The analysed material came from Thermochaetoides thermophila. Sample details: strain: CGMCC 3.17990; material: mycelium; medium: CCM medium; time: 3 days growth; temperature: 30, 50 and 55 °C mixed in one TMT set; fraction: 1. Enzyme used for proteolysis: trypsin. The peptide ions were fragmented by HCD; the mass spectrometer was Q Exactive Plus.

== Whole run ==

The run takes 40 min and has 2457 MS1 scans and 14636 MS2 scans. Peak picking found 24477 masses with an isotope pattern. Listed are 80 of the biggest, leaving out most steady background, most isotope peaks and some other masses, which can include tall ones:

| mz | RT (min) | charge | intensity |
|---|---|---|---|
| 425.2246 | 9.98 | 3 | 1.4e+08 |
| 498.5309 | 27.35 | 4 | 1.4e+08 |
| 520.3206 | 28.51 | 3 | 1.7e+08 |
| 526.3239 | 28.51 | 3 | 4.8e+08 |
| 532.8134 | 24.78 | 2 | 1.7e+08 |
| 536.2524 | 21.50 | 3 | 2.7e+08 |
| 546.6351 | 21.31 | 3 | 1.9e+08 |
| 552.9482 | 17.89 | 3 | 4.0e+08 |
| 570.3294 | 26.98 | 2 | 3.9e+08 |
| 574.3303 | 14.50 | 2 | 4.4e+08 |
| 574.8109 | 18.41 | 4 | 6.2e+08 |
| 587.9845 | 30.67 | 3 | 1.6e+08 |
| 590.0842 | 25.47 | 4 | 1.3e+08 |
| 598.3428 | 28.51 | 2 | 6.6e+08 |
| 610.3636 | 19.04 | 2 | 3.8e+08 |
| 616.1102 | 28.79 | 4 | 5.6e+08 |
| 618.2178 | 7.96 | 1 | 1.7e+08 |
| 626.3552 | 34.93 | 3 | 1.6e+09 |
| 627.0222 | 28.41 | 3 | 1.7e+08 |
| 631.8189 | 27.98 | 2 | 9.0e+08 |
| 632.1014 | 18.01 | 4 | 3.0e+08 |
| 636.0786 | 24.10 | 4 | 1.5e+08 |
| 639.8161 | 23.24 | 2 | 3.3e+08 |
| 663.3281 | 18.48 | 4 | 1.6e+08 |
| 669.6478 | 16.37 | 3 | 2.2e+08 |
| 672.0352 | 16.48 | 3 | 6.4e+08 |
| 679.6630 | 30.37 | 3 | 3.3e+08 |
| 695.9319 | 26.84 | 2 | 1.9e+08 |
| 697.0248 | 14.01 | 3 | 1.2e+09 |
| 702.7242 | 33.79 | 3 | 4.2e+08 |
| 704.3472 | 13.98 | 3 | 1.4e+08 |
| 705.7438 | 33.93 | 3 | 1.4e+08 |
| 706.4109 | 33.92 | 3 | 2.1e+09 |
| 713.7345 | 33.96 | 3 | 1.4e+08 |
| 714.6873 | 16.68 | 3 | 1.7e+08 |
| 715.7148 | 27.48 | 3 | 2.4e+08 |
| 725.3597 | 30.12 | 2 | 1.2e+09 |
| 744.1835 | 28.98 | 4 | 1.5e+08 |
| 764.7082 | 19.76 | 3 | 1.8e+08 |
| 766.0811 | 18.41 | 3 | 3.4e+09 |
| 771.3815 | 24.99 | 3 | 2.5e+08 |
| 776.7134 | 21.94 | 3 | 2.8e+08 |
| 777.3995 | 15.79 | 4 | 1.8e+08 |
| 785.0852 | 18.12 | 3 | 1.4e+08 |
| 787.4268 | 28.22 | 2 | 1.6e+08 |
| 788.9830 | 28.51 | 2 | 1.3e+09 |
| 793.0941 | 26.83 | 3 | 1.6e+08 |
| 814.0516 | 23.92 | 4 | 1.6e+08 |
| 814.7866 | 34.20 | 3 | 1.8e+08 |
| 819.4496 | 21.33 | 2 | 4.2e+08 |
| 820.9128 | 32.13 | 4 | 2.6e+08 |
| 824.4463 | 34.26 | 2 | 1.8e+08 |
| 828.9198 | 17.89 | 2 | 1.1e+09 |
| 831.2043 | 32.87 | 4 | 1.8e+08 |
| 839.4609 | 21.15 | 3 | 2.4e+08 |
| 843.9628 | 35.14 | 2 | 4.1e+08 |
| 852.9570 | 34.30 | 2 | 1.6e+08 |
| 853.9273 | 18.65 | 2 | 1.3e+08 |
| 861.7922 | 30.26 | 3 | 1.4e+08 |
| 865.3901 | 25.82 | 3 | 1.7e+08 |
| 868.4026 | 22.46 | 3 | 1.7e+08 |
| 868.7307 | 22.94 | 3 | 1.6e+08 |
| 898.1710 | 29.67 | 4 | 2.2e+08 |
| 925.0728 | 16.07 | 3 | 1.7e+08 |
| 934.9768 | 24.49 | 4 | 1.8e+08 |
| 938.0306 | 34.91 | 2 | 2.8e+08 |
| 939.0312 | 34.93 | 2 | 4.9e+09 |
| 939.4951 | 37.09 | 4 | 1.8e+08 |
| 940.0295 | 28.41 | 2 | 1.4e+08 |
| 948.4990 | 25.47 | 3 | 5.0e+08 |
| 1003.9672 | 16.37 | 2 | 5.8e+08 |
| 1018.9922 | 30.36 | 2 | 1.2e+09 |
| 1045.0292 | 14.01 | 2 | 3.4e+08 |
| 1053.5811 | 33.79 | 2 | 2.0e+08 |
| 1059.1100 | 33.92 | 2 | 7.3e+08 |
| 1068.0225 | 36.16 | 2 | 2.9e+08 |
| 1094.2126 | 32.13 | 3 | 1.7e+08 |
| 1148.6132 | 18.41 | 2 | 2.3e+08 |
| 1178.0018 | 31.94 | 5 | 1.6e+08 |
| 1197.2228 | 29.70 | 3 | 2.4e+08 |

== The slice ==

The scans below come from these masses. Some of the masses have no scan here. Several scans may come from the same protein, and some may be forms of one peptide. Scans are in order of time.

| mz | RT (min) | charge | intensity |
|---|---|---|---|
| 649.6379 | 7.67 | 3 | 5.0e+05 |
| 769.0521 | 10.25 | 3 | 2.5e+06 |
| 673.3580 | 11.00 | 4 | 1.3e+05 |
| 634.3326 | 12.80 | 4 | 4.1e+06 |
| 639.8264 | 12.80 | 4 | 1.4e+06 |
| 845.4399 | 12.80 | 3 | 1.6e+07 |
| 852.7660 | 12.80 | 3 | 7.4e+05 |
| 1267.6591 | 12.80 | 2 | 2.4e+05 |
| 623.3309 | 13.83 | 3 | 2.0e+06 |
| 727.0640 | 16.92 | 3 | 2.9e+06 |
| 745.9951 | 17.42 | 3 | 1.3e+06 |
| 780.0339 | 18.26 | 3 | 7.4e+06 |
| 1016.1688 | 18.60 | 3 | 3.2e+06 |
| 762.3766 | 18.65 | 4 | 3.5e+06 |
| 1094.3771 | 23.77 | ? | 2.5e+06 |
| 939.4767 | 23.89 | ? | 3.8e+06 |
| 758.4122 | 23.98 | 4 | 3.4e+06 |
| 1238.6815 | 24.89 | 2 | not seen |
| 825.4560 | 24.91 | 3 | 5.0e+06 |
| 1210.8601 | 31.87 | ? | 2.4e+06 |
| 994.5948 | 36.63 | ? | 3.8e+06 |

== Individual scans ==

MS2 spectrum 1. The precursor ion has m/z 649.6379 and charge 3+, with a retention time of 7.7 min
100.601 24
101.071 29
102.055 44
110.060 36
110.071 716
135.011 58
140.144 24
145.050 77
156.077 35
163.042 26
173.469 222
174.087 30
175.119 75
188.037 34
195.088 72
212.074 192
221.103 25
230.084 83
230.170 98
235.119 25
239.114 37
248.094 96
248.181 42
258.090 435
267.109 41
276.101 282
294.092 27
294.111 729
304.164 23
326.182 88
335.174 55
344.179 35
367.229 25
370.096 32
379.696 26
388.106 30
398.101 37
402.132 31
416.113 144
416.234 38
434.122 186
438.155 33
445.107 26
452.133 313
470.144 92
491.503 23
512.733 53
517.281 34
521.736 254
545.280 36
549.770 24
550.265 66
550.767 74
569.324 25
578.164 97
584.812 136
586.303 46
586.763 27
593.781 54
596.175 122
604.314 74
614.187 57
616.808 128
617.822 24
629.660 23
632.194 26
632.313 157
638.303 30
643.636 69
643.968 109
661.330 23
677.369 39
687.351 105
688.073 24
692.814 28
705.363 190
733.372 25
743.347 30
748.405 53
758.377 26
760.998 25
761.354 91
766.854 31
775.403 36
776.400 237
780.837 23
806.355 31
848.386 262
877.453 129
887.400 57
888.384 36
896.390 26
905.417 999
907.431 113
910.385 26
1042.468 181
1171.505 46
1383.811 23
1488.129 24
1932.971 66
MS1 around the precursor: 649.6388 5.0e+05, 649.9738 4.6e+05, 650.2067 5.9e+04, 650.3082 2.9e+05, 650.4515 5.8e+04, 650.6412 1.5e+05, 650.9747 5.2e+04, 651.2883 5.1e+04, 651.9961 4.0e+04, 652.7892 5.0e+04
Shortlist: {"(tmt)-GETSTAEHGSESQQNR": "high, 99%"}
Matched peaks:
- H immonium, 110.071
- y7, 848.386
- y9++, 521.736
- b6, 776.400
- b5, 705.363
- y9, 1042.468
- y5, 632.313
- p-NH3+++, 643.968
- b5-H2O, 687.351
- tag ion, 230.170
- y6, 761.354
- y1, 175.119
- b9++ 13C, 550.767
- b4, 604.314
- internal HG, 195.088
- p-H2O+++, 643.636
- b9++, 550.265
- y8-H2O, 887.400
- b10++, 593.781
- a6, 748.405
- y9-H2O++, 512.733
- b4-H2O, 586.303
- y10, 1171.505
- E immonium, 102.055
- internal EH, 267.109
- a5, 677.369
- b2, 416.234
- internal EH-CO, 239.114
- y8-NH3, 888.384
- y4, 545.280
- b3, 517.281
- y6-H2O, 743.347
- Q immonium, 101.071
- b12-H2O++, 692.814

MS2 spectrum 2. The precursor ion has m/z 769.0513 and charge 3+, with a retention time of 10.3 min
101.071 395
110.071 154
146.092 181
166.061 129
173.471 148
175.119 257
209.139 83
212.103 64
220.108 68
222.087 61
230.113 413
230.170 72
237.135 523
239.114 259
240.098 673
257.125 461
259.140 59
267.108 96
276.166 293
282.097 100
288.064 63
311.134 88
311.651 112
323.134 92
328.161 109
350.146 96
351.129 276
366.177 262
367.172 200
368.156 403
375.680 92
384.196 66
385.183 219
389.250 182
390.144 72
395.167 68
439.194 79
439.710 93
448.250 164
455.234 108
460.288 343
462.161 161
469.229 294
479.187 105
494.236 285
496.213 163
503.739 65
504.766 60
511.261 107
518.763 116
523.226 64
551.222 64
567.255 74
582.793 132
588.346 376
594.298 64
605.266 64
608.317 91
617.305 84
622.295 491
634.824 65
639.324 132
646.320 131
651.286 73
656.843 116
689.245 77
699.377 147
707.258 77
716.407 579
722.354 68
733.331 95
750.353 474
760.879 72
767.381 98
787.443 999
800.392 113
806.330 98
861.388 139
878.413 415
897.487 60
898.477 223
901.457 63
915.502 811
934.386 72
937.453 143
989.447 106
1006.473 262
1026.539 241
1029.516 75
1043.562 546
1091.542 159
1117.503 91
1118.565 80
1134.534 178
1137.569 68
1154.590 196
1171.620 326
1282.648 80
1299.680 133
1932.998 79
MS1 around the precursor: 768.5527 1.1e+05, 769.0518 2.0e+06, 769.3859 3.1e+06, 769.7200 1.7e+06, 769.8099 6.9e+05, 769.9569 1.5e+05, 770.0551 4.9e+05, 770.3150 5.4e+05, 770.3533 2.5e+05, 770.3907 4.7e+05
Shortlist: {"VHEQQQQQQQQQAQQAITR": "high, 99%"}
Matched peaks:
- y7, 787.443
- y8, 915.502
- y6, 716.407
- y9, 1043.562
- b2, 237.135
- b5, 622.295
- b6, 750.353
- internal QQ, 257.125
- b7, 878.413
- Q immonium, 101.071
- y5, 588.346
- y4, 460.288
- y10, 1171.620
- y2, 276.166
- b4, 494.236
- b8, 1006.473
- b3, 366.177
- internal HE-CO, 239.114
- y1, 175.119
- y9-NH3, 1026.539
- y8-NH3, 898.477
- internal QQQ, 385.183
- y10-NH3, 1154.590
- y3, 389.250
- b9, 1134.534
- H immonium, 110.071
- y6-NH3, 699.377
- b7-NH3, 861.388
- y11, 1299.680
- b5++, 311.651
- internal QQA, 328.161
- b8-NH3, 989.447
- internal HE, 267.108
- b6-NH3, 733.331
- b7++, 439.710
- b6++, 375.680
- b9-NH3, 1117.503
- a2, 209.139
- y11-NH3, 1282.648
- a6, 722.354
- internal HEQ, 395.167
- b8++, 503.739
- internal HEQQ, 523.226
- b5-NH3, 605.266
- a5, 594.298
- y8-H2O, 897.487
- y2-NH3, 259.140

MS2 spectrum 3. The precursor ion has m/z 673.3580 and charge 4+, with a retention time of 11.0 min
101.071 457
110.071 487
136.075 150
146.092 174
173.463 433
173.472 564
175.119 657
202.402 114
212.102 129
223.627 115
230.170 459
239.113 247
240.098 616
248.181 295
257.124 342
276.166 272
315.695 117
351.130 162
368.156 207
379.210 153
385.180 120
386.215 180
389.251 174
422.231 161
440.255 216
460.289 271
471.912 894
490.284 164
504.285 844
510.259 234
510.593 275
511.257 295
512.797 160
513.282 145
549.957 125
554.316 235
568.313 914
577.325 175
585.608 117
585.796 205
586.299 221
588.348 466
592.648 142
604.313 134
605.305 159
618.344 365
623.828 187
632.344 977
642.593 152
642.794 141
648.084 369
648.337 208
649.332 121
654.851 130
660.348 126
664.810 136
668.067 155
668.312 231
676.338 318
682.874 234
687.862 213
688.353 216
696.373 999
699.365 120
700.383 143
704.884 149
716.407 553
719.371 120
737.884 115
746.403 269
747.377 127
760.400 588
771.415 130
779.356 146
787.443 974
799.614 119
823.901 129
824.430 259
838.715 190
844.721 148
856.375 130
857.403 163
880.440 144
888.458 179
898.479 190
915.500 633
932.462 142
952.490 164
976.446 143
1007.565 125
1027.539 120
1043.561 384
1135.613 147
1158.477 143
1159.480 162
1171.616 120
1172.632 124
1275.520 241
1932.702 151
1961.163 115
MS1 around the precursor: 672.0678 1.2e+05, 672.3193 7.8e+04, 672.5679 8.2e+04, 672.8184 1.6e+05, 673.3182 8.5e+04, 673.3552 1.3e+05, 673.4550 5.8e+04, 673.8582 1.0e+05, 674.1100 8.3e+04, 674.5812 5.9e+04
Compared with scan 2, the neutral mass is about 385.27 Da heavier. The peaks in common include that scan's y3, y4, y5, y6, y7, y8, y9 and y10. Moved by the same mass, divided by the ion's charge: scan 2's b5 to 1007.565 (b6 here), b5++ to 504.285 (b6++ here), b6 to 1135.613 (b7 here), b6++ to 568.313 (b7++ here), b7++ to 632.344 (b8++ here).
Shortlist: {"(tmt)-RVHEQQQQQQQQQAQQAITR": "high, 99%"}
Matched peaks:
- b9++, 696.373
- b8++, 632.344
- y7, 787.443
- b7++, 568.313
- b6++, 504.285
- y1, 175.119
- y8, 915.500
- b10++, 760.400
- y6, 716.407
- H immonium, 110.071
- y5, 588.348
- tag ion, 230.170
- Q immonium, 101.071
- y9, 1043.561
- internal QQ, 257.124
- y2, 276.166
- y4, 460.289
- b11++, 824.430
- b5++, 440.255
- b9-NH3++, 687.862
- y8-NH3, 898.479
- b8-NH3++, 623.828
- b12++, 888.458
- y3, 389.251
- b13++, 952.490
- b7+++, 379.210
- b7, 1135.613
- y9-H2O++, 513.282
- b12+++, 592.648
- b6, 1007.565
- b11+++, 549.957
- y10, 1171.616

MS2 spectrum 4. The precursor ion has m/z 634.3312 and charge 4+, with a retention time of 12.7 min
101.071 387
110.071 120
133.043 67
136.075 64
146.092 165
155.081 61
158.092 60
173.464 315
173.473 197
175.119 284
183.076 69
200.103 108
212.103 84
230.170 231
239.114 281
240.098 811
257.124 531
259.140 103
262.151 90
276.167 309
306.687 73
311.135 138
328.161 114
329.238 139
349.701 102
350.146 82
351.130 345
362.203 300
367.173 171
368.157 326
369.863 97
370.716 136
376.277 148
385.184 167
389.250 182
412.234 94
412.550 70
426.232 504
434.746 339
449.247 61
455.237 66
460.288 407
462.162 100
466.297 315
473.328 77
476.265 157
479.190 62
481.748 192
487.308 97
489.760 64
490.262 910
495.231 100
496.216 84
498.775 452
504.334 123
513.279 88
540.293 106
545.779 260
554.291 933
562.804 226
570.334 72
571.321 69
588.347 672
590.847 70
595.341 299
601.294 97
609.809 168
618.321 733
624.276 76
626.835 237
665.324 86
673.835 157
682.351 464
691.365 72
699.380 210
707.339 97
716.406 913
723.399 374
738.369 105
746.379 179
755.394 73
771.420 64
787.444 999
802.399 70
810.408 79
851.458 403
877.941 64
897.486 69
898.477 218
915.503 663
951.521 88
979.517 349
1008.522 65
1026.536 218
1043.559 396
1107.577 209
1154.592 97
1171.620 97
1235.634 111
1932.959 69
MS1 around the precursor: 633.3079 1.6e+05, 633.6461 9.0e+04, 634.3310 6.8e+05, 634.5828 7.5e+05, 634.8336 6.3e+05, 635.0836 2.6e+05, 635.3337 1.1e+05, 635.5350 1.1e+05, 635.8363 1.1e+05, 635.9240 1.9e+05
Relative to scan 2, the neutral mass is about 229.16 Da heavier. The peaks in common include that scan's y3, y4, y5, y6, y7, y8, y9 and y10. Moved by the same mass, divided by the ion's charge: scan 2's b2 to 466.297, b3 to 595.341, b4 to 723.399, b5 to 851.458, b5++ to 426.232.
Shortlist: {"(tmt)-VHEQQQQQQQQQAQQAITR": "high, 99%"}
Matched peaks:
- y7, 787.444
- b7++, 554.291
- y6, 716.406
- b6++, 490.262
- b8++, 618.321
- y5, 588.347
- y8, 915.503
- internal QQ, 257.124
- b5++, 426.232
- b9++, 682.351
- y4, 460.288
- b5, 851.458
- y9, 1043.559
- Q immonium, 101.071
- b4, 723.399
- b6, 979.517
- b2, 466.297
- y2, 276.167
- b4++, 362.203
- b3, 595.341
- y1, 175.119
- b7-NH3++, 545.779
- tag ion, 230.170
- y9-NH3, 1026.536
- y8-NH3, 898.477
- y6-NH3, 699.380
- b7, 1107.577
- b6-NH3++, 481.748
- y3, 389.250
- b10++, 746.379
- b8-NH3++, 609.809
- internal QQQ, 385.184
- b9-NH3++, 673.835
- b1, 329.238
- H immonium, 110.071
- internal QQA, 328.161
- b8, 1235.634
- internal QA, 200.103
- y2-NH3, 259.140
- y6-H2O++, 349.701
- y10, 1171.620
- y10-NH3, 1154.592
- y9-H2O++, 513.279
- a6, 951.521
- b11++, 810.408
- y5-H2O, 570.334
- y5-NH3, 571.321
- y8-H2O, 897.486
- y8-H2O++, 449.247
- y1-NH3, 158.092

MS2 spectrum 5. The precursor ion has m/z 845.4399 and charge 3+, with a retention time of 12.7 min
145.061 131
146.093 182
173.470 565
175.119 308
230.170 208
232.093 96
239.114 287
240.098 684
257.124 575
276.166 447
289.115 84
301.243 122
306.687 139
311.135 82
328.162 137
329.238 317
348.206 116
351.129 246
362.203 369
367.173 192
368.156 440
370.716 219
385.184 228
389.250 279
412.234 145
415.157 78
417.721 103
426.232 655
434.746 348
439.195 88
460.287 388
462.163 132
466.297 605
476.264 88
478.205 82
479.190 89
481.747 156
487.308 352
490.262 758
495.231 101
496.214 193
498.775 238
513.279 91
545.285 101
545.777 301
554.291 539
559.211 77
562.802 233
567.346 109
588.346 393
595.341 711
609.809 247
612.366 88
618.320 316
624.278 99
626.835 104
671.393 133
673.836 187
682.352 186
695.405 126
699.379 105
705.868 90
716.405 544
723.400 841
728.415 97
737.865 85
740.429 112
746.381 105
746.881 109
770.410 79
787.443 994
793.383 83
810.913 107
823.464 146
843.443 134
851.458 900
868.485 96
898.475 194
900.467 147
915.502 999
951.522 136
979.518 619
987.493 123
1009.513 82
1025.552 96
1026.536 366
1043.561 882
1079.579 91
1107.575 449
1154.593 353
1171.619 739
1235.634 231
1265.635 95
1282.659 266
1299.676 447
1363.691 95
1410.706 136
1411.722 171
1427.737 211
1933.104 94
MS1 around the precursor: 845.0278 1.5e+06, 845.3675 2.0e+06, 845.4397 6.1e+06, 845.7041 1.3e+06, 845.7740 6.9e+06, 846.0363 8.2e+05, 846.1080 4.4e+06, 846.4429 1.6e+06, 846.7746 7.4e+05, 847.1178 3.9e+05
Same neutral mass as scan 4, at another charge and at about the same time. Shared peaks include scan 4's y3, y4, y5, y6, y7, y8, y9 and y10.
Shortlist: {"(tmt)-VHEQQQQQQQQQAQQAITR": "high, 99%"}
Matched peaks:
- y8, 915.502
- y7, 787.443
- b5, 851.458
- y9, 1043.561
- b4, 723.400
- b6++, 490.262
- y10, 1171.619
- b3, 595.341
- b5++, 426.232
- b6, 979.518
- b2, 466.297
- internal QQ, 257.124
- y6, 716.405
- b7++, 554.291
- b7, 1107.575
- y2, 276.166
- y11, 1299.676
- y5, 588.346
- y4, 460.287
- b4++, 362.203
- y9-NH3, 1026.536
- y10-NH3, 1154.593
- b1, 329.238
- b8++, 618.320
- y1, 175.119
- b7-NH3++, 545.777
- y3, 389.250
- y11-NH3, 1282.659
- b8-NH3++, 609.809
- b8, 1235.634
- internal QQQ, 385.184
- y12, 1427.737
- tag ion, 230.170
- y8-NH3, 898.475
- b9-NH3++, 673.836
- b9++, 682.352
- b6-NH3++, 481.747
- a5, 823.464
- internal QQA, 328.162
- a6, 951.522
- y12-NH3, 1410.706
- a4, 695.405
- a1, 301.243
- a3, 567.346
- b10++ 13C, 746.881
- y6-NH3, 699.379
- b10++, 746.381
- b5-NH3++, 417.721
- b7-H2O++, 545.285
- y9-H2O, 1025.552
- b9, 1363.691
- a7, 1079.579
- y9-H2O++, 513.279
- b10-NH3++, 737.865
- y7-NH3, 770.410

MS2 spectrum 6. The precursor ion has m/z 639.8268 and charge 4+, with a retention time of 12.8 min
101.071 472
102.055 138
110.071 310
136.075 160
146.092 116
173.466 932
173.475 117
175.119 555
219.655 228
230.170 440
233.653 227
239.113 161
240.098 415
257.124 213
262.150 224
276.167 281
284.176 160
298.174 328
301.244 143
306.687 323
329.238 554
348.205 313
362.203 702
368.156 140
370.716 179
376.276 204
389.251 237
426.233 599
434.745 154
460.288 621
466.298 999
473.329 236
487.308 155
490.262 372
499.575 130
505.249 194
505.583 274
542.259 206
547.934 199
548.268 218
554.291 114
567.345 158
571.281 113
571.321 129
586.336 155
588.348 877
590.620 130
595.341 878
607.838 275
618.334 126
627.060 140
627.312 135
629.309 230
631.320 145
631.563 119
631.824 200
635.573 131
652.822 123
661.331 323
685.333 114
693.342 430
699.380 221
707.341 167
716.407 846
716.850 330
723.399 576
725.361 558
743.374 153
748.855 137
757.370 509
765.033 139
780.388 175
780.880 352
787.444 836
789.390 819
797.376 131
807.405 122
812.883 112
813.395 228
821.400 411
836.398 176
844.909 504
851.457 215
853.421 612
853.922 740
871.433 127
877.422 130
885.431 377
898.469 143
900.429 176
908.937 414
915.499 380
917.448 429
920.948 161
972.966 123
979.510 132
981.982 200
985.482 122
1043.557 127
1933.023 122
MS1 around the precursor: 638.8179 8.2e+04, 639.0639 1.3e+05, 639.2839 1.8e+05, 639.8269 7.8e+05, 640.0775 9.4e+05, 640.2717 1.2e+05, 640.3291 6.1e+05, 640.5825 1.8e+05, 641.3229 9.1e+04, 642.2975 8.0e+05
Shortlist: none found

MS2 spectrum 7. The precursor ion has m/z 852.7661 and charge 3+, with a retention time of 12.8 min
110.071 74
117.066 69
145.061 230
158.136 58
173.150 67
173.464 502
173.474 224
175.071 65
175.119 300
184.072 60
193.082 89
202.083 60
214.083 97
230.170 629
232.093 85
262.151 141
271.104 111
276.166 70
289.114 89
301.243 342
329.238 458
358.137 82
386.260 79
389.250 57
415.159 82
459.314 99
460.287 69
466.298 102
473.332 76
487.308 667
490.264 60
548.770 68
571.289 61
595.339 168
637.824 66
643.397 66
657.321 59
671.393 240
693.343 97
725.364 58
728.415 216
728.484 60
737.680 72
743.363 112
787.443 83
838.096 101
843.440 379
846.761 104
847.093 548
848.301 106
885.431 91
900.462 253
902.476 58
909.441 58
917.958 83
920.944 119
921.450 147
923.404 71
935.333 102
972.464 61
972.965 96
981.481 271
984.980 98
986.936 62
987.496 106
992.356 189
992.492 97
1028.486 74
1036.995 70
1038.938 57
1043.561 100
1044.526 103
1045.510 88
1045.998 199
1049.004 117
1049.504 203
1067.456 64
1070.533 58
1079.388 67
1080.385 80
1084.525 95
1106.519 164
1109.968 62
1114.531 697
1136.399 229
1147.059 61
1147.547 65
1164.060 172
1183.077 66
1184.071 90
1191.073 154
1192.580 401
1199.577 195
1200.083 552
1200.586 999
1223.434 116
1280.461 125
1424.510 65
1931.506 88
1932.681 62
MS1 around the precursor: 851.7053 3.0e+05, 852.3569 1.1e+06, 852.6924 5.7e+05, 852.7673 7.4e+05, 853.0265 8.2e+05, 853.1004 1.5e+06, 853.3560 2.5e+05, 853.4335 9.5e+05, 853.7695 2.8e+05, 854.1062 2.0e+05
Shortlist: not identified

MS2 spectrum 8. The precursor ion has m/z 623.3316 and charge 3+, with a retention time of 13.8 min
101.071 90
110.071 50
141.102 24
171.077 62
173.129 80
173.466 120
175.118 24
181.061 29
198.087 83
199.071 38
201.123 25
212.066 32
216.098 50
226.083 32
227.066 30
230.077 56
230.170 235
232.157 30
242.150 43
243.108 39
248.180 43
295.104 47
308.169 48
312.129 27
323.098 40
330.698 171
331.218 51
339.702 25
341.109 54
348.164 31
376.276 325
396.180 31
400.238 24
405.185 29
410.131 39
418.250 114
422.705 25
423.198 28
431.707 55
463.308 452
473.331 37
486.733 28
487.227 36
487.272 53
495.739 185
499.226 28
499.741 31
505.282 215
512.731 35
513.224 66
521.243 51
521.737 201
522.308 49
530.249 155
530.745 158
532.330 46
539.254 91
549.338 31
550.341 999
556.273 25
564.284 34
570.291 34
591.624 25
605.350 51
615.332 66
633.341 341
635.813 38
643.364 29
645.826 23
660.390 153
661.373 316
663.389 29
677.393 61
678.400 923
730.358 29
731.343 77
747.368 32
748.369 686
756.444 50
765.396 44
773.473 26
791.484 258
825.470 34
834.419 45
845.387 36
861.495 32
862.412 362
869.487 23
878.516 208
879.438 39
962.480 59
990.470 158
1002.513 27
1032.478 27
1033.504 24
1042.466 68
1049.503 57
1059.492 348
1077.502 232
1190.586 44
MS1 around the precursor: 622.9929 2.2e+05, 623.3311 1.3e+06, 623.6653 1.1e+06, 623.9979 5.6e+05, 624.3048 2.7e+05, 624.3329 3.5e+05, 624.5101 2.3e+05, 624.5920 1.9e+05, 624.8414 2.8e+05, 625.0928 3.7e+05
Shortlist: {"(tmt)-TSSQDNQSIQSSK(tmt)": "high, 99%"}
Matched peaks:
- y3, 550.341
- y4, 678.400
- b5, 748.369
- y2, 463.308
- b6, 862.412
- b8-H2O, 1059.492
- b4, 633.341
- y1, 376.276
- y4-NH3, 661.373
- y5, 791.484
- tag ion, 230.170
- b8, 1077.502
- b3, 505.282
- y6, 878.516
- y4-H2O++, 330.698
- b7, 990.470
- y4-H2O, 660.390
- b2, 418.250
- Q immonium, 101.071
- internal SQ-H2O, 198.087
- internal SI-CO, 173.129
- b5-NH3, 731.343
- b4-H2O, 615.332
- a7, 962.480
- a8, 1049.503
- internal DN, 230.077
- b3-H2O, 487.272
- a4, 605.350
- b1, 331.218
- internal SQ, 216.098
- y3-H2O, 532.330
- a6, 834.419
- b9, 1190.586
- internal IQ, 242.150
- internal NQ, 243.108
- b6-NH3, 845.387
- y6-NH3, 861.495
- y2++, 232.157
- b5-H2O, 730.358
- y5-H2O, 773.473
- y4++, 339.702
- internal SI, 201.123
- b2-H2O, 400.238

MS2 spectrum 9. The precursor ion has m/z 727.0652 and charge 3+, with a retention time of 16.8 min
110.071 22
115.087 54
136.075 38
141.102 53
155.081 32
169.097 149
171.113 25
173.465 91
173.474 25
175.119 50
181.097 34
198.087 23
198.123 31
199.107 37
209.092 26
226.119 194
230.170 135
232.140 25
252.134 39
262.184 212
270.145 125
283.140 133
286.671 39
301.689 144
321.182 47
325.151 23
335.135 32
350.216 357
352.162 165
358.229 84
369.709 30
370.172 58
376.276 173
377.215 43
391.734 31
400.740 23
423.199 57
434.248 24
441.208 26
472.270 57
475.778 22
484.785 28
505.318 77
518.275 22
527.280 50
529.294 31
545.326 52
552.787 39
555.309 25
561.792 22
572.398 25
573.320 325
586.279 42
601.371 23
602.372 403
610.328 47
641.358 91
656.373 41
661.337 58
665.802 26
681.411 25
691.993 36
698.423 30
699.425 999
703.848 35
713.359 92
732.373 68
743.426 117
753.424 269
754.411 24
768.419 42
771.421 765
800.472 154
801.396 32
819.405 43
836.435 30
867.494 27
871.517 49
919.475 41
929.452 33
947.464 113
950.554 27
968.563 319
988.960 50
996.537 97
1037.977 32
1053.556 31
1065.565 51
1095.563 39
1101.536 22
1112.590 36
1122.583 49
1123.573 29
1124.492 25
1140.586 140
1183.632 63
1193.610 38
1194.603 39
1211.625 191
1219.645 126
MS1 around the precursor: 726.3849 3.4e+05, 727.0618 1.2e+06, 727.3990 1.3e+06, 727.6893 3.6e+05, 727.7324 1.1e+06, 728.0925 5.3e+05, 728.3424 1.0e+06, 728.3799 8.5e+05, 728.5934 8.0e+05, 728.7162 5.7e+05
Shortlist: {"(tmt)-QNTPTPQGSAPATPPEK(tmt)": "high, 99%"}
Matched peaks:
- y4, 699.425
- b5, 771.421
- y3, 602.372
- y4++, 350.216
- b3, 573.320
- y7, 968.563
- internal PQ, 226.119
- b10, 1211.625
- y1, 376.276
- y5, 800.472
- internal AP, 169.097
- y3++, 301.689
- b9, 1140.586
- tag ion, 230.170
- internal PQG, 283.140
- internal PAT, 270.145
- a5, 743.426
- b7, 996.537
- b1, 358.229
- y2, 505.318
- a10, 1183.632
- internal PQGS, 370.172
- b2, 472.270
- internal AP-CO, 141.102
- a3, 545.326
- y6, 871.517
- b9-H2O, 1122.583
- internal PAT-H2O, 252.134
- b10-NH3, 1194.603
- b10-H2O, 1193.610
- internal TP, 199.107
- a9, 1112.590
- internal TP-H2O, 181.097
- internal PQ-CO, 198.123
- b8, 1053.556
- y5-H2O++, 391.734
- y7++, 484.785
- y7-H2O, 950.554
- internal PQGSA, 441.208
- y4-H2O, 681.411
- b3-H2O, 555.309
- internal TP-CO, 171.113
- y5++, 400.740
- y7-H2O++, 475.778

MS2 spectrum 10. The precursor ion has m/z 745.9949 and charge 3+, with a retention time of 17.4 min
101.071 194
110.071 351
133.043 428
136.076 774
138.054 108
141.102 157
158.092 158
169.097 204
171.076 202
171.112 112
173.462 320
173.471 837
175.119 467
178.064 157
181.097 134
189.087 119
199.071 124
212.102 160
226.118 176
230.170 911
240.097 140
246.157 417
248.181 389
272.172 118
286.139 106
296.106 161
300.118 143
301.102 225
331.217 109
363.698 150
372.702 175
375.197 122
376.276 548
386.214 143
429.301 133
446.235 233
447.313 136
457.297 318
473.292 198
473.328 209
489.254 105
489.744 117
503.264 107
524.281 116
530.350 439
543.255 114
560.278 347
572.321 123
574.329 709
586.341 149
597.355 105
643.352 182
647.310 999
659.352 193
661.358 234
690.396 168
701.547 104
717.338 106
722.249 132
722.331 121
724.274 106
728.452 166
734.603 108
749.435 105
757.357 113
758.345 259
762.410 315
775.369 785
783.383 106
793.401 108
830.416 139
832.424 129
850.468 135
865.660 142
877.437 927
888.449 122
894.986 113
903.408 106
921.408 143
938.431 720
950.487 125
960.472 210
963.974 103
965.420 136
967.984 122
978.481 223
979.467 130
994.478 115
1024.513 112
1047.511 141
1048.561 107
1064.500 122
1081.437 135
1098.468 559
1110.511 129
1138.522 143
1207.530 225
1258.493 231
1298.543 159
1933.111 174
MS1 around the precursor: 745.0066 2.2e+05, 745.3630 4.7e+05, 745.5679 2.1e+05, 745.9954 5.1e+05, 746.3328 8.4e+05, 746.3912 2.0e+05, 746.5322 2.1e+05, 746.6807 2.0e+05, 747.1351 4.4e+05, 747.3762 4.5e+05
Shortlist: {"(tmt)-GGIN(deam)STDTC(cam)C(cam)YQSNAEAR isolated at M+2": "fairly high, 90%"}
Matched peaks:
- y6, 647.310
- tag ion, 230.170
- y7, 775.369
- Y immonium, 136.076
- y8, 938.431
- y9, 1098.468
- y1, 175.119
- C(cam) immonium, 133.043
- y2, 246.157
- y5, 560.278
- b3, 457.297
- y7-NH3, 758.345
- y4, 446.235
- y10, 1258.493
- Q immonium, 101.071
- b5, 659.352
- y1-NH3, 158.092
- y8-NH3, 921.408
- y9-NH3, 1081.437
- a3, 429.301
- b4, 572.321
- y3, 375.197
- y5-NH3, 543.255
- y7-H2O, 757.357
- internal GIN(deam), 286.139

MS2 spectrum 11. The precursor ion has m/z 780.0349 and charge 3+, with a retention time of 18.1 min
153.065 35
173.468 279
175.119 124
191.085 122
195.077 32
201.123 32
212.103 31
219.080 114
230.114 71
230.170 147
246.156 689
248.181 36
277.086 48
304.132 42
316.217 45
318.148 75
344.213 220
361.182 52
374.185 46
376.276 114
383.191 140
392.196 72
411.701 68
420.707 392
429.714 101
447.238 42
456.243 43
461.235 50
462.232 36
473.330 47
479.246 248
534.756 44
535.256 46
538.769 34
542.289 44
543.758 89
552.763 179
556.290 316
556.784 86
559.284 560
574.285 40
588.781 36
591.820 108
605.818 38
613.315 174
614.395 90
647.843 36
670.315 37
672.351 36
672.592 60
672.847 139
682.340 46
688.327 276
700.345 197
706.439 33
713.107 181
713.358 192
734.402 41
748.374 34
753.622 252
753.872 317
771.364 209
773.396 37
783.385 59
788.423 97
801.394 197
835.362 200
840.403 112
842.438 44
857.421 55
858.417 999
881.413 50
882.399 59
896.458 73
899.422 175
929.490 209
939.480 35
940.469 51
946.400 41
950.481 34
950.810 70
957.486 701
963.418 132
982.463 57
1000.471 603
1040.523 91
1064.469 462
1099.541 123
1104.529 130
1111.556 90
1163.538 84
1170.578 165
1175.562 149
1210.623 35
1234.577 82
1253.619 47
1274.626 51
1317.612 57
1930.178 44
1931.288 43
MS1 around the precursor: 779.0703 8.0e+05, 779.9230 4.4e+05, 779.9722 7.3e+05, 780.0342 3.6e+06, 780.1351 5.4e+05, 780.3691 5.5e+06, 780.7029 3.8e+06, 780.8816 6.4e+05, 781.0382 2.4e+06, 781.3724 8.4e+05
Shortlist: {"(tmt)-NPDGSTGVM(ox)AVTQM(ox)EPTDAR": "high, 99%"}
Matched peaks:
- b7, 858.417
- b8, 957.486
- y2, 246.156
- y9-CH4SO, 1000.471
- y5, 559.284
- y9, 1064.469
- b3, 556.290
- y6, 688.327
- b1, 344.213
- y7-CH4SO, 771.364
- a8, 929.490
- y7, 835.362
- b6, 801.394
- b5, 700.345
- y8-CH4SO, 899.422
- b4, 613.315
- y11-CH4SO, 1170.578
- b10, 1175.562
- tag ion, 230.170
- y8, 963.418
- b9, 1104.529
- y1, 175.119
- y10-CH4SO, 1099.541
- internal M(ox)A-CO, 191.085
- internal M(ox)A, 219.080
- b7-H2O, 840.403
- b9-CH4SO, 1040.523
- b10-CH4SO, 1111.556
- y10, 1163.538
- y11, 1234.577
- internal VM(ox)A, 318.148
- internal TQ, 230.114
- b6-H2O, 783.385
- y12-CH4SO, 1317.612
- y3, 361.182
- b11, 1274.626
- internal M(ox)E, 277.086
- b5-H2O, 682.340
- a1, 316.217
- internal GVM(ox), 304.132
- y8-NH3, 946.400
- y6-H2O, 670.315
- a6, 773.396
- a5, 672.351
- y4, 462.232
- b11-CH4SO, 1210.623
- b8-H2O, 939.480
- internal VT, 201.123
- internal TQ-H2O, 212.103

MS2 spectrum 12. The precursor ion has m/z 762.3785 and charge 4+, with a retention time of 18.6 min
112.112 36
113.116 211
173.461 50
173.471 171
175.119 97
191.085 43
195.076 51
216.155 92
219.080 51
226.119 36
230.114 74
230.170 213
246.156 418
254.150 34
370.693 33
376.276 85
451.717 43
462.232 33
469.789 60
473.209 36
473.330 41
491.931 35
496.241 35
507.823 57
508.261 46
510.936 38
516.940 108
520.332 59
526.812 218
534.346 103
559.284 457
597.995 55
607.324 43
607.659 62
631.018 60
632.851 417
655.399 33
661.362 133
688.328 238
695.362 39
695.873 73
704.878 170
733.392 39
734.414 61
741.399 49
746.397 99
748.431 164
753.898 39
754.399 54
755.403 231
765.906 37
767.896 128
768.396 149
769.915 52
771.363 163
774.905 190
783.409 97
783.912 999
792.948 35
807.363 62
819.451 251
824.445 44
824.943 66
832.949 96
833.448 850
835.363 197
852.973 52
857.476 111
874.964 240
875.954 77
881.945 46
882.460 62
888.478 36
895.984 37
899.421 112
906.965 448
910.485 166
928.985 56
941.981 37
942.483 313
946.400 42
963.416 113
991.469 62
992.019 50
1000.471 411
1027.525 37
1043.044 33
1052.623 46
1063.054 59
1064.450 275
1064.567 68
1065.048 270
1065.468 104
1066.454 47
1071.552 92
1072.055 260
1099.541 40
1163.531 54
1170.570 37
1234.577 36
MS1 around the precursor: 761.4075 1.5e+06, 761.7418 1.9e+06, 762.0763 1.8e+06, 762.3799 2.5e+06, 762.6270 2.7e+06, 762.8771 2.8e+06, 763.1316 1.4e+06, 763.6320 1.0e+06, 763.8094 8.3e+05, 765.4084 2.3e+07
Relative to scan 11, the neutral mass is about 708.40 Da heavier. Recurring here: scan 11's y2, y4, y5, y6, y7, y8, y10 and y11. Shifted by that mass: scan 11's b1 to 1052.623 (b5 here).
Shortlist: {"(tmt)-STYK(tmt)NPDGSTGVM(ox)AVTQM(ox)EPTDAR": "high, 99%"}
Matched peaks:
- b11++, 783.912
- b12++, 833.448
- y5, 559.284
- b13++, 906.965
- y2, 246.156
- b7++, 632.851
- y9-CH4SO, 1000.471
- b14++, 942.483
- y6, 688.328
- b10++, 755.403
- b5++, 526.812
- tag ion, 230.170
- y7, 835.363
- b11-H2O++, 774.905
- b9++, 704.878
- y7-CH4SO, 771.363
- b8++, 661.362
- y8, 963.416
- y8-CH4SO, 899.421
- b10-H2O++, 746.397
- y1, 175.119
- internal TQ, 230.114
- b9-H2O++, 695.873
- b12-H2O++ 13C, 824.943
- b4++, 469.789
- y10, 1163.531
- internal M(ox)A, 219.080
- b15++, 992.019
- b5, 1052.623
- b12-H2O++, 824.445
- internal M(ox)A-CO, 191.085
- y8-NH3, 946.400
- y10-CH4SO, 1099.541
- y11-CH4SO, 1170.570
- y11, 1234.577
- y8-H2O++, 473.209
- y4, 462.232

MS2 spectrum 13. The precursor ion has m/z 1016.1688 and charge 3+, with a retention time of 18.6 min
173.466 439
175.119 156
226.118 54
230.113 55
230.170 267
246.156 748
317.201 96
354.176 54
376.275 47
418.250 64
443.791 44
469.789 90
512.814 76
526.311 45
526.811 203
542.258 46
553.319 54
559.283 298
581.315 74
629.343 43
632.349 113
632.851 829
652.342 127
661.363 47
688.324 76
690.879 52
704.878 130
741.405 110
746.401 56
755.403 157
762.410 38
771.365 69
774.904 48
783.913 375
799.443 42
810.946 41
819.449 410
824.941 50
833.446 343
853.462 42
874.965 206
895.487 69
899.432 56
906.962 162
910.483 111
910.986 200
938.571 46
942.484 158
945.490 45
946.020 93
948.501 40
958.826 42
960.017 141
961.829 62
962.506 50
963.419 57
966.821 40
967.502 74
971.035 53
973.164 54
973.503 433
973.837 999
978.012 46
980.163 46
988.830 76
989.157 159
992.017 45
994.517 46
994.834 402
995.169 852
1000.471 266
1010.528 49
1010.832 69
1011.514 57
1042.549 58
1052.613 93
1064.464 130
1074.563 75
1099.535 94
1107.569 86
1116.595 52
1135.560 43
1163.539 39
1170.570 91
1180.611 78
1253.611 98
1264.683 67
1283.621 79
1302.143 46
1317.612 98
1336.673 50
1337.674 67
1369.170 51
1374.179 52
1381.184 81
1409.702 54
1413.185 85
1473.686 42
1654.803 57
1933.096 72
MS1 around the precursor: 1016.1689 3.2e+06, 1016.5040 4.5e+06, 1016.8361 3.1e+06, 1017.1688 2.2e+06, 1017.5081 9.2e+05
The same neutral mass as scan 12, at another charge and at about the same time. Recurring here: that scan's b14++, b15++, y1, y2, y5, y6, y8 and y10.
Shortlist: {"(tmt)-STYK(tmt)NPDGSTGVM(ox)AVTQM(ox)EPTDAR": "high, 99%"}
Matched peaks:
- p-CH4SO+++ 13C, 995.169
- b7++, 632.851
- y2, 246.156
- p-CH4SO+++, 994.834
- b11++, 783.913
- b12++, 833.446
- y5, 559.283
- tag ion, 230.170
- y9-CH4SO, 1000.471
- b5++, 526.811
- b13++, 906.962
- b14++, 942.484
- b10++, 755.403
- y1, 175.119
- y9, 1064.464
- b9++, 704.878
- y12-CH4SO, 1317.612
- b1, 317.201
- y10-CH4SO, 1099.535
- b5, 1052.613
- y11-CH4SO, 1170.570
- b4++, 469.789
- y6, 688.324
- b3, 581.315
- y7-CH4SO, 771.365
- b7, 1264.683
- b2, 418.250
- b16++, 1042.549
- y8, 963.419
- b10-H2O++, 746.401
- a3, 553.319
- b12-NH3++, 824.941
- b11-H2O++, 774.904
- b8++, 661.363
- b4, 938.571
- y5-NH3, 542.258
- b15++, 992.017
- y10, 1163.539

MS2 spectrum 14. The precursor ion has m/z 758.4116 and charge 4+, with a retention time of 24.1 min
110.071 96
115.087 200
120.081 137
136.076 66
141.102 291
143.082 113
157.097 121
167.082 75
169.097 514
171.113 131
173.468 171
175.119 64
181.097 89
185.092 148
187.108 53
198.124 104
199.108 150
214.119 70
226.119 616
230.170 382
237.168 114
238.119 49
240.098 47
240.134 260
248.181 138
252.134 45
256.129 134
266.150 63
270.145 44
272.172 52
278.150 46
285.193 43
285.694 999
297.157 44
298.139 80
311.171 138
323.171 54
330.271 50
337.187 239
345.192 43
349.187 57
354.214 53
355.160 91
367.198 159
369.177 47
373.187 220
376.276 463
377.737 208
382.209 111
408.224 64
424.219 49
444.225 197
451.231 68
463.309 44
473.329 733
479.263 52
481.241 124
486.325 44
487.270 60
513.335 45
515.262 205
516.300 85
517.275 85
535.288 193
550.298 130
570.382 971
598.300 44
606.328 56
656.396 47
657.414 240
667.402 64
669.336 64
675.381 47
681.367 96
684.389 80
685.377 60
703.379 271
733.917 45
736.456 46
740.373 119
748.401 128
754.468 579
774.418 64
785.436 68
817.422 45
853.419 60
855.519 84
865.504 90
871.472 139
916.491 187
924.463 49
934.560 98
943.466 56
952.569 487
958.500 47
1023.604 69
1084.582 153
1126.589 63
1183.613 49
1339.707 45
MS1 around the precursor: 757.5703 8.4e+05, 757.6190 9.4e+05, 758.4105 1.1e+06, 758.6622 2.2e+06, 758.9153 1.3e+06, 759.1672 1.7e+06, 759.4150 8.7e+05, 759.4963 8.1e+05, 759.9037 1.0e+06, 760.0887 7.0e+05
Shortlist: {"AAAPAPAPTPAPAPASPQPQFAAPTPSPPK(tmt)": "high, 99%"}
Matched peaks:
- y3++, 285.694
- y3, 570.382
- y2, 473.329
- internal PQ, 226.119
- y5, 754.468
- internal AP, 169.097
- y7, 952.569
- y1, 376.276
- tag ion, 230.170
- internal AP-CO, 141.102
- internal AAP, 240.134
- y4, 657.414
- internal APAP, 337.187
- internal PQF, 373.187
- y5++, 377.737
- internal PQFAA, 515.262
- a2, 115.087
- internal PQFA, 444.225
- internal PAPAPT, 535.288
- b11, 916.491
- internal PAPT, 367.198
- b13, 1084.582
- internal PT, 199.108
- internal SP, 185.092
- b4, 311.171
- F immonium, 120.081
- internal PAS, 256.129
- internal PT-CO, 171.113
- b7, 550.298
- b9, 748.401
- internal PASPQ, 481.241
- internal SP-CO, 157.097
- y2++, 237.168
- b2, 143.082
- b5, 382.209
- internal PQ-CO, 198.124
- y7-H2O, 934.560
- internal PT-H2O, 181.097
- y6, 855.519
- internal SP-H2O, 167.082
- b3, 214.119
- y8, 1023.604
- internal PQPQ, 451.231
- internal PQPQFA, 669.336
- internal PAP, 266.150
- internal PQP, 323.171
- a5, 354.214
- b6, 479.263
- internal PAPAS, 424.219
- internal PAS-H2O, 238.119
- y5-H2O, 736.456
- y12++, 733.917
- b16, 1339.707
- internal APT-H2O, 252.134
- internal APT, 270.145
- internal PQPQF, 598.300

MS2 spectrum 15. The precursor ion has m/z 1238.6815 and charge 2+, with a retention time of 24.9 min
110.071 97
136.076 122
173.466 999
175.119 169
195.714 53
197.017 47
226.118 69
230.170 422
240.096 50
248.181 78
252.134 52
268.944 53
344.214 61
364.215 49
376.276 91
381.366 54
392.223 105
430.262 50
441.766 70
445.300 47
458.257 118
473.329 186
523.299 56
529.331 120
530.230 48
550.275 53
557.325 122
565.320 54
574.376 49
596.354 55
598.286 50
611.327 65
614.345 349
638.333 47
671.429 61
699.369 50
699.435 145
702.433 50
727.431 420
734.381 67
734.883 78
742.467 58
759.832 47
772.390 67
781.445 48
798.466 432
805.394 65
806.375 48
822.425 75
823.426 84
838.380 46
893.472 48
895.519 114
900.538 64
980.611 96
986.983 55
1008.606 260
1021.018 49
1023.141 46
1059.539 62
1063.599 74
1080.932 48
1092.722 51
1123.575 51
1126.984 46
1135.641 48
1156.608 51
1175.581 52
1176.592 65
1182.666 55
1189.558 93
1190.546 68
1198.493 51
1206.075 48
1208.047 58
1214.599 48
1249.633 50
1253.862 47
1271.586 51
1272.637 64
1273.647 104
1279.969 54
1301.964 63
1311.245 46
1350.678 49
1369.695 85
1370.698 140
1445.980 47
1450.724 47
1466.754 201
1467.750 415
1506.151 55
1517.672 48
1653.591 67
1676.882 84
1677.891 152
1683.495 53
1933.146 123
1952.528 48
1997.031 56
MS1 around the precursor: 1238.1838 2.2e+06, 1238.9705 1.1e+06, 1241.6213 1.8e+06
Shortlist: {"(tmt)-NNVGIAPLPPPPANAPGGPGPQGR isolated at M+2": "fairly high, 95%"}
Matched peaks:
- b6, 798.466
- tag ion, 230.170
- b5, 727.431
- y16 13C, 1467.750
- b4, 614.345
- b8, 1008.606
- y16, 1466.754
- y1, 175.119
- y18 13C, 1677.891
- a5, 699.435
- y15 13C, 1370.698
- b3, 557.325
- a3, 529.331
- b2, 458.257
- b7, 895.519
- y14 13C, 1273.647
- a8, 980.611
- y15, 1369.695
- y9 13C, 823.426
- y18, 1676.882
- y9, 822.425
- internal APG, 226.118
- y13 13C, 1176.592
- y6, 611.327
- y9-NH3, 805.394
- y14, 1272.637
- b1, 344.214
- internal PGP, 252.134
- y13, 1175.581
- a2, 430.262
- b6-NH3, 781.445

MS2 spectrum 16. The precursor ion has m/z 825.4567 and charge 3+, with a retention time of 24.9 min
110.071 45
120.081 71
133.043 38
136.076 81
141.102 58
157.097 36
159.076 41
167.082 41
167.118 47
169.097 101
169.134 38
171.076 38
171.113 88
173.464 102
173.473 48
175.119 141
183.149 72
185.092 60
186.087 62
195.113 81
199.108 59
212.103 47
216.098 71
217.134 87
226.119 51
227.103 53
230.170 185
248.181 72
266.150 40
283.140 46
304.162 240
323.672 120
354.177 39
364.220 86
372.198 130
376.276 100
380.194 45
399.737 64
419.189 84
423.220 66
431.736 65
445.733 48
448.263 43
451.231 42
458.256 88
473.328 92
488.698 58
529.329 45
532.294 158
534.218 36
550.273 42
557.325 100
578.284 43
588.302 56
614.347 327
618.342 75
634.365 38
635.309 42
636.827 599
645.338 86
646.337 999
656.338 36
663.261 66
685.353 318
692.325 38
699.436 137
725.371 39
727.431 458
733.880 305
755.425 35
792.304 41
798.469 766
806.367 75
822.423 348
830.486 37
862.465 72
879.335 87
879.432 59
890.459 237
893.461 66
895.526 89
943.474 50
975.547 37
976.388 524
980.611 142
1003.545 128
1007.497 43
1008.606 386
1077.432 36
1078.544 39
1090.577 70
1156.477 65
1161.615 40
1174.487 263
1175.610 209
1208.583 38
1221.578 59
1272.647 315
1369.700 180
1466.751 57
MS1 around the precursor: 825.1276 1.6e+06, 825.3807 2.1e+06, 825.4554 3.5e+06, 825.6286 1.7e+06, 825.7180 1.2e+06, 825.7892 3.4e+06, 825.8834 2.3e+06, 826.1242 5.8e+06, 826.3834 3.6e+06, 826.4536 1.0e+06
Shortlist: {"(tmt)-NNVGIAPLPPPPANAPGGPGPQGR": "high, 99%"}
Matched peaks:
- b6, 798.469
- y14++, 636.827
- b5, 727.431
- b8, 1008.606
- y9, 822.423
- b4, 614.347
- y15++, 685.353
- y14, 1272.647
- y16++, 733.880
- tag ion, 230.170
- y15, 1369.700
- a8, 980.611
- y1, 175.119
- a5, 699.436
- internal AP, 169.097
- b3, 557.325
- b7, 895.526
- b2, 458.256
- internal GI, 171.113
- internal PP, 195.113
- y10, 893.461
- internal AN, 186.087
- internal AP-CO, 141.102
- y16, 1466.751
- y13++, 588.302
- internal PQ, 226.119
- internal PGG, 212.103
- internal PP-CO, 167.118
- internal PAN, 283.140
- internal PPAN, 380.194
- a3, 529.329
- y11, 1007.497
- internal PPANA, 451.231
- internal PPA, 266.150
- y12, 1078.544
- y8, 725.371
- internal PANA, 354.177
- internal VG, 157.097

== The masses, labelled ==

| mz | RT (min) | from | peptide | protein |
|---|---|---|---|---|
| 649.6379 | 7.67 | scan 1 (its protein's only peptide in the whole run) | (tmt)-GETSTAEHGSESQQNR | DUF2415 domain-containing protein (G0S5V4) (rests on one peptide) |
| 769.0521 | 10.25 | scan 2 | VHEQQQQQQQQQAQQAITR | Glycosyltransferase family 28 N-terminal domain-containing protein (G0SDY0) |
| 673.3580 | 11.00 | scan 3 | (tmt)-RVHEQQQQQQQQQAQQAITR | Glycosyltransferase family 28 N-terminal domain-containing protein (G0SDY0) |
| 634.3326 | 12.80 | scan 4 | (tmt)-VHEQQQQQQQQQAQQAITR | Glycosyltransferase family 28 N-terminal domain-containing protein (G0SDY0) |
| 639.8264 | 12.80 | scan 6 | unassigned | - |
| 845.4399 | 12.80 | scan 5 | (tmt)-VHEQQQQQQQQQAQQAITR | Glycosyltransferase family 28 N-terminal domain-containing protein (G0SDY0) |
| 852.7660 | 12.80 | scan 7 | unassigned | - |
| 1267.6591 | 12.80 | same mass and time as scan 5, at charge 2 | (tmt)-VHEQQQQQQQQQAQQAITR | Glycosyltransferase family 28 N-terminal domain-containing protein (G0SDY0) |
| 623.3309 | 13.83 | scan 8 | (tmt)-TSSQDNQSIQSSK(tmt) | General negative regulator of transcription subunit (G0S9K1) |
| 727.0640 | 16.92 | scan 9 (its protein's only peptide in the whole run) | (tmt)-QNTPTPQGSAPATPPEK(tmt) | Ammonium transporter (G0SC71) (rests on one peptide) |
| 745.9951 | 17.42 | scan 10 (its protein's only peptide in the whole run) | (tmt)-GGIN(deam)STDTC(cam)C(cam)YQSNAEAR isolated at M+2 | SH3 domain-containing protein (G0S6E8) (rests on one peptide) |
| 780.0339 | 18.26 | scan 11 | (tmt)-NPDGSTGVM(ox)AVTQM(ox)EPTDAR | Aminopeptidase (G0SGR7) |
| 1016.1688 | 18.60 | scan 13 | (tmt)-STYK(tmt)NPDGSTGVM(ox)AVTQM(ox)EPTDAR | Aminopeptidase (G0SGR7) |
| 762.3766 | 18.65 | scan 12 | (tmt)-STYK(tmt)NPDGSTGVM(ox)AVTQM(ox)EPTDAR | Aminopeptidase (G0SGR7) |
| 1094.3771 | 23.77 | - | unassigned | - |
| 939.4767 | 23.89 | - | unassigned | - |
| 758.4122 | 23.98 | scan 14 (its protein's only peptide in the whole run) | AAAPAPAPTPAPAPASPQPQFAAPTPSPPK(tmt) | CTHT_0025050 (rests on one peptide) |
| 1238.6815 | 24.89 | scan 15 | (tmt)-NNVGIAPLPPPPANAPGGPGPQGR isolated at M+2 | General negative regulator of transcription subunit (G0S9K1) |
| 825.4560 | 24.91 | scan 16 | (tmt)-NNVGIAPLPPPPANAPGGPGPQGR | General negative regulator of transcription subunit (G0S9K1) |
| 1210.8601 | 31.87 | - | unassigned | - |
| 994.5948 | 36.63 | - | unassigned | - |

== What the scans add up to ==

- Scans 2, 3, 4 and 5: 2 peptides of Glycosyltransferase family 28 N-terminal domain-containing protein (CTHT_0053400, G0SDY0, Chaetomium thermophilum). These scans cover residues 1046-1065 of its 1271 residues.
- Scans 8, 15 and 16: 2 peptides of General negative regulator of transcription subunit (CTHT_0046170, G0S9K1, Chaetomium thermophilum). These scans cover residues 246-258 and 358-381 of its 694 residues.
- Scans 11, 12 and 13: 2 peptides of Aminopeptidase (CTHT_0067310, G0SGR7, Chaetomium thermophilum). These scans cover residues 131-154 of its 885 residues.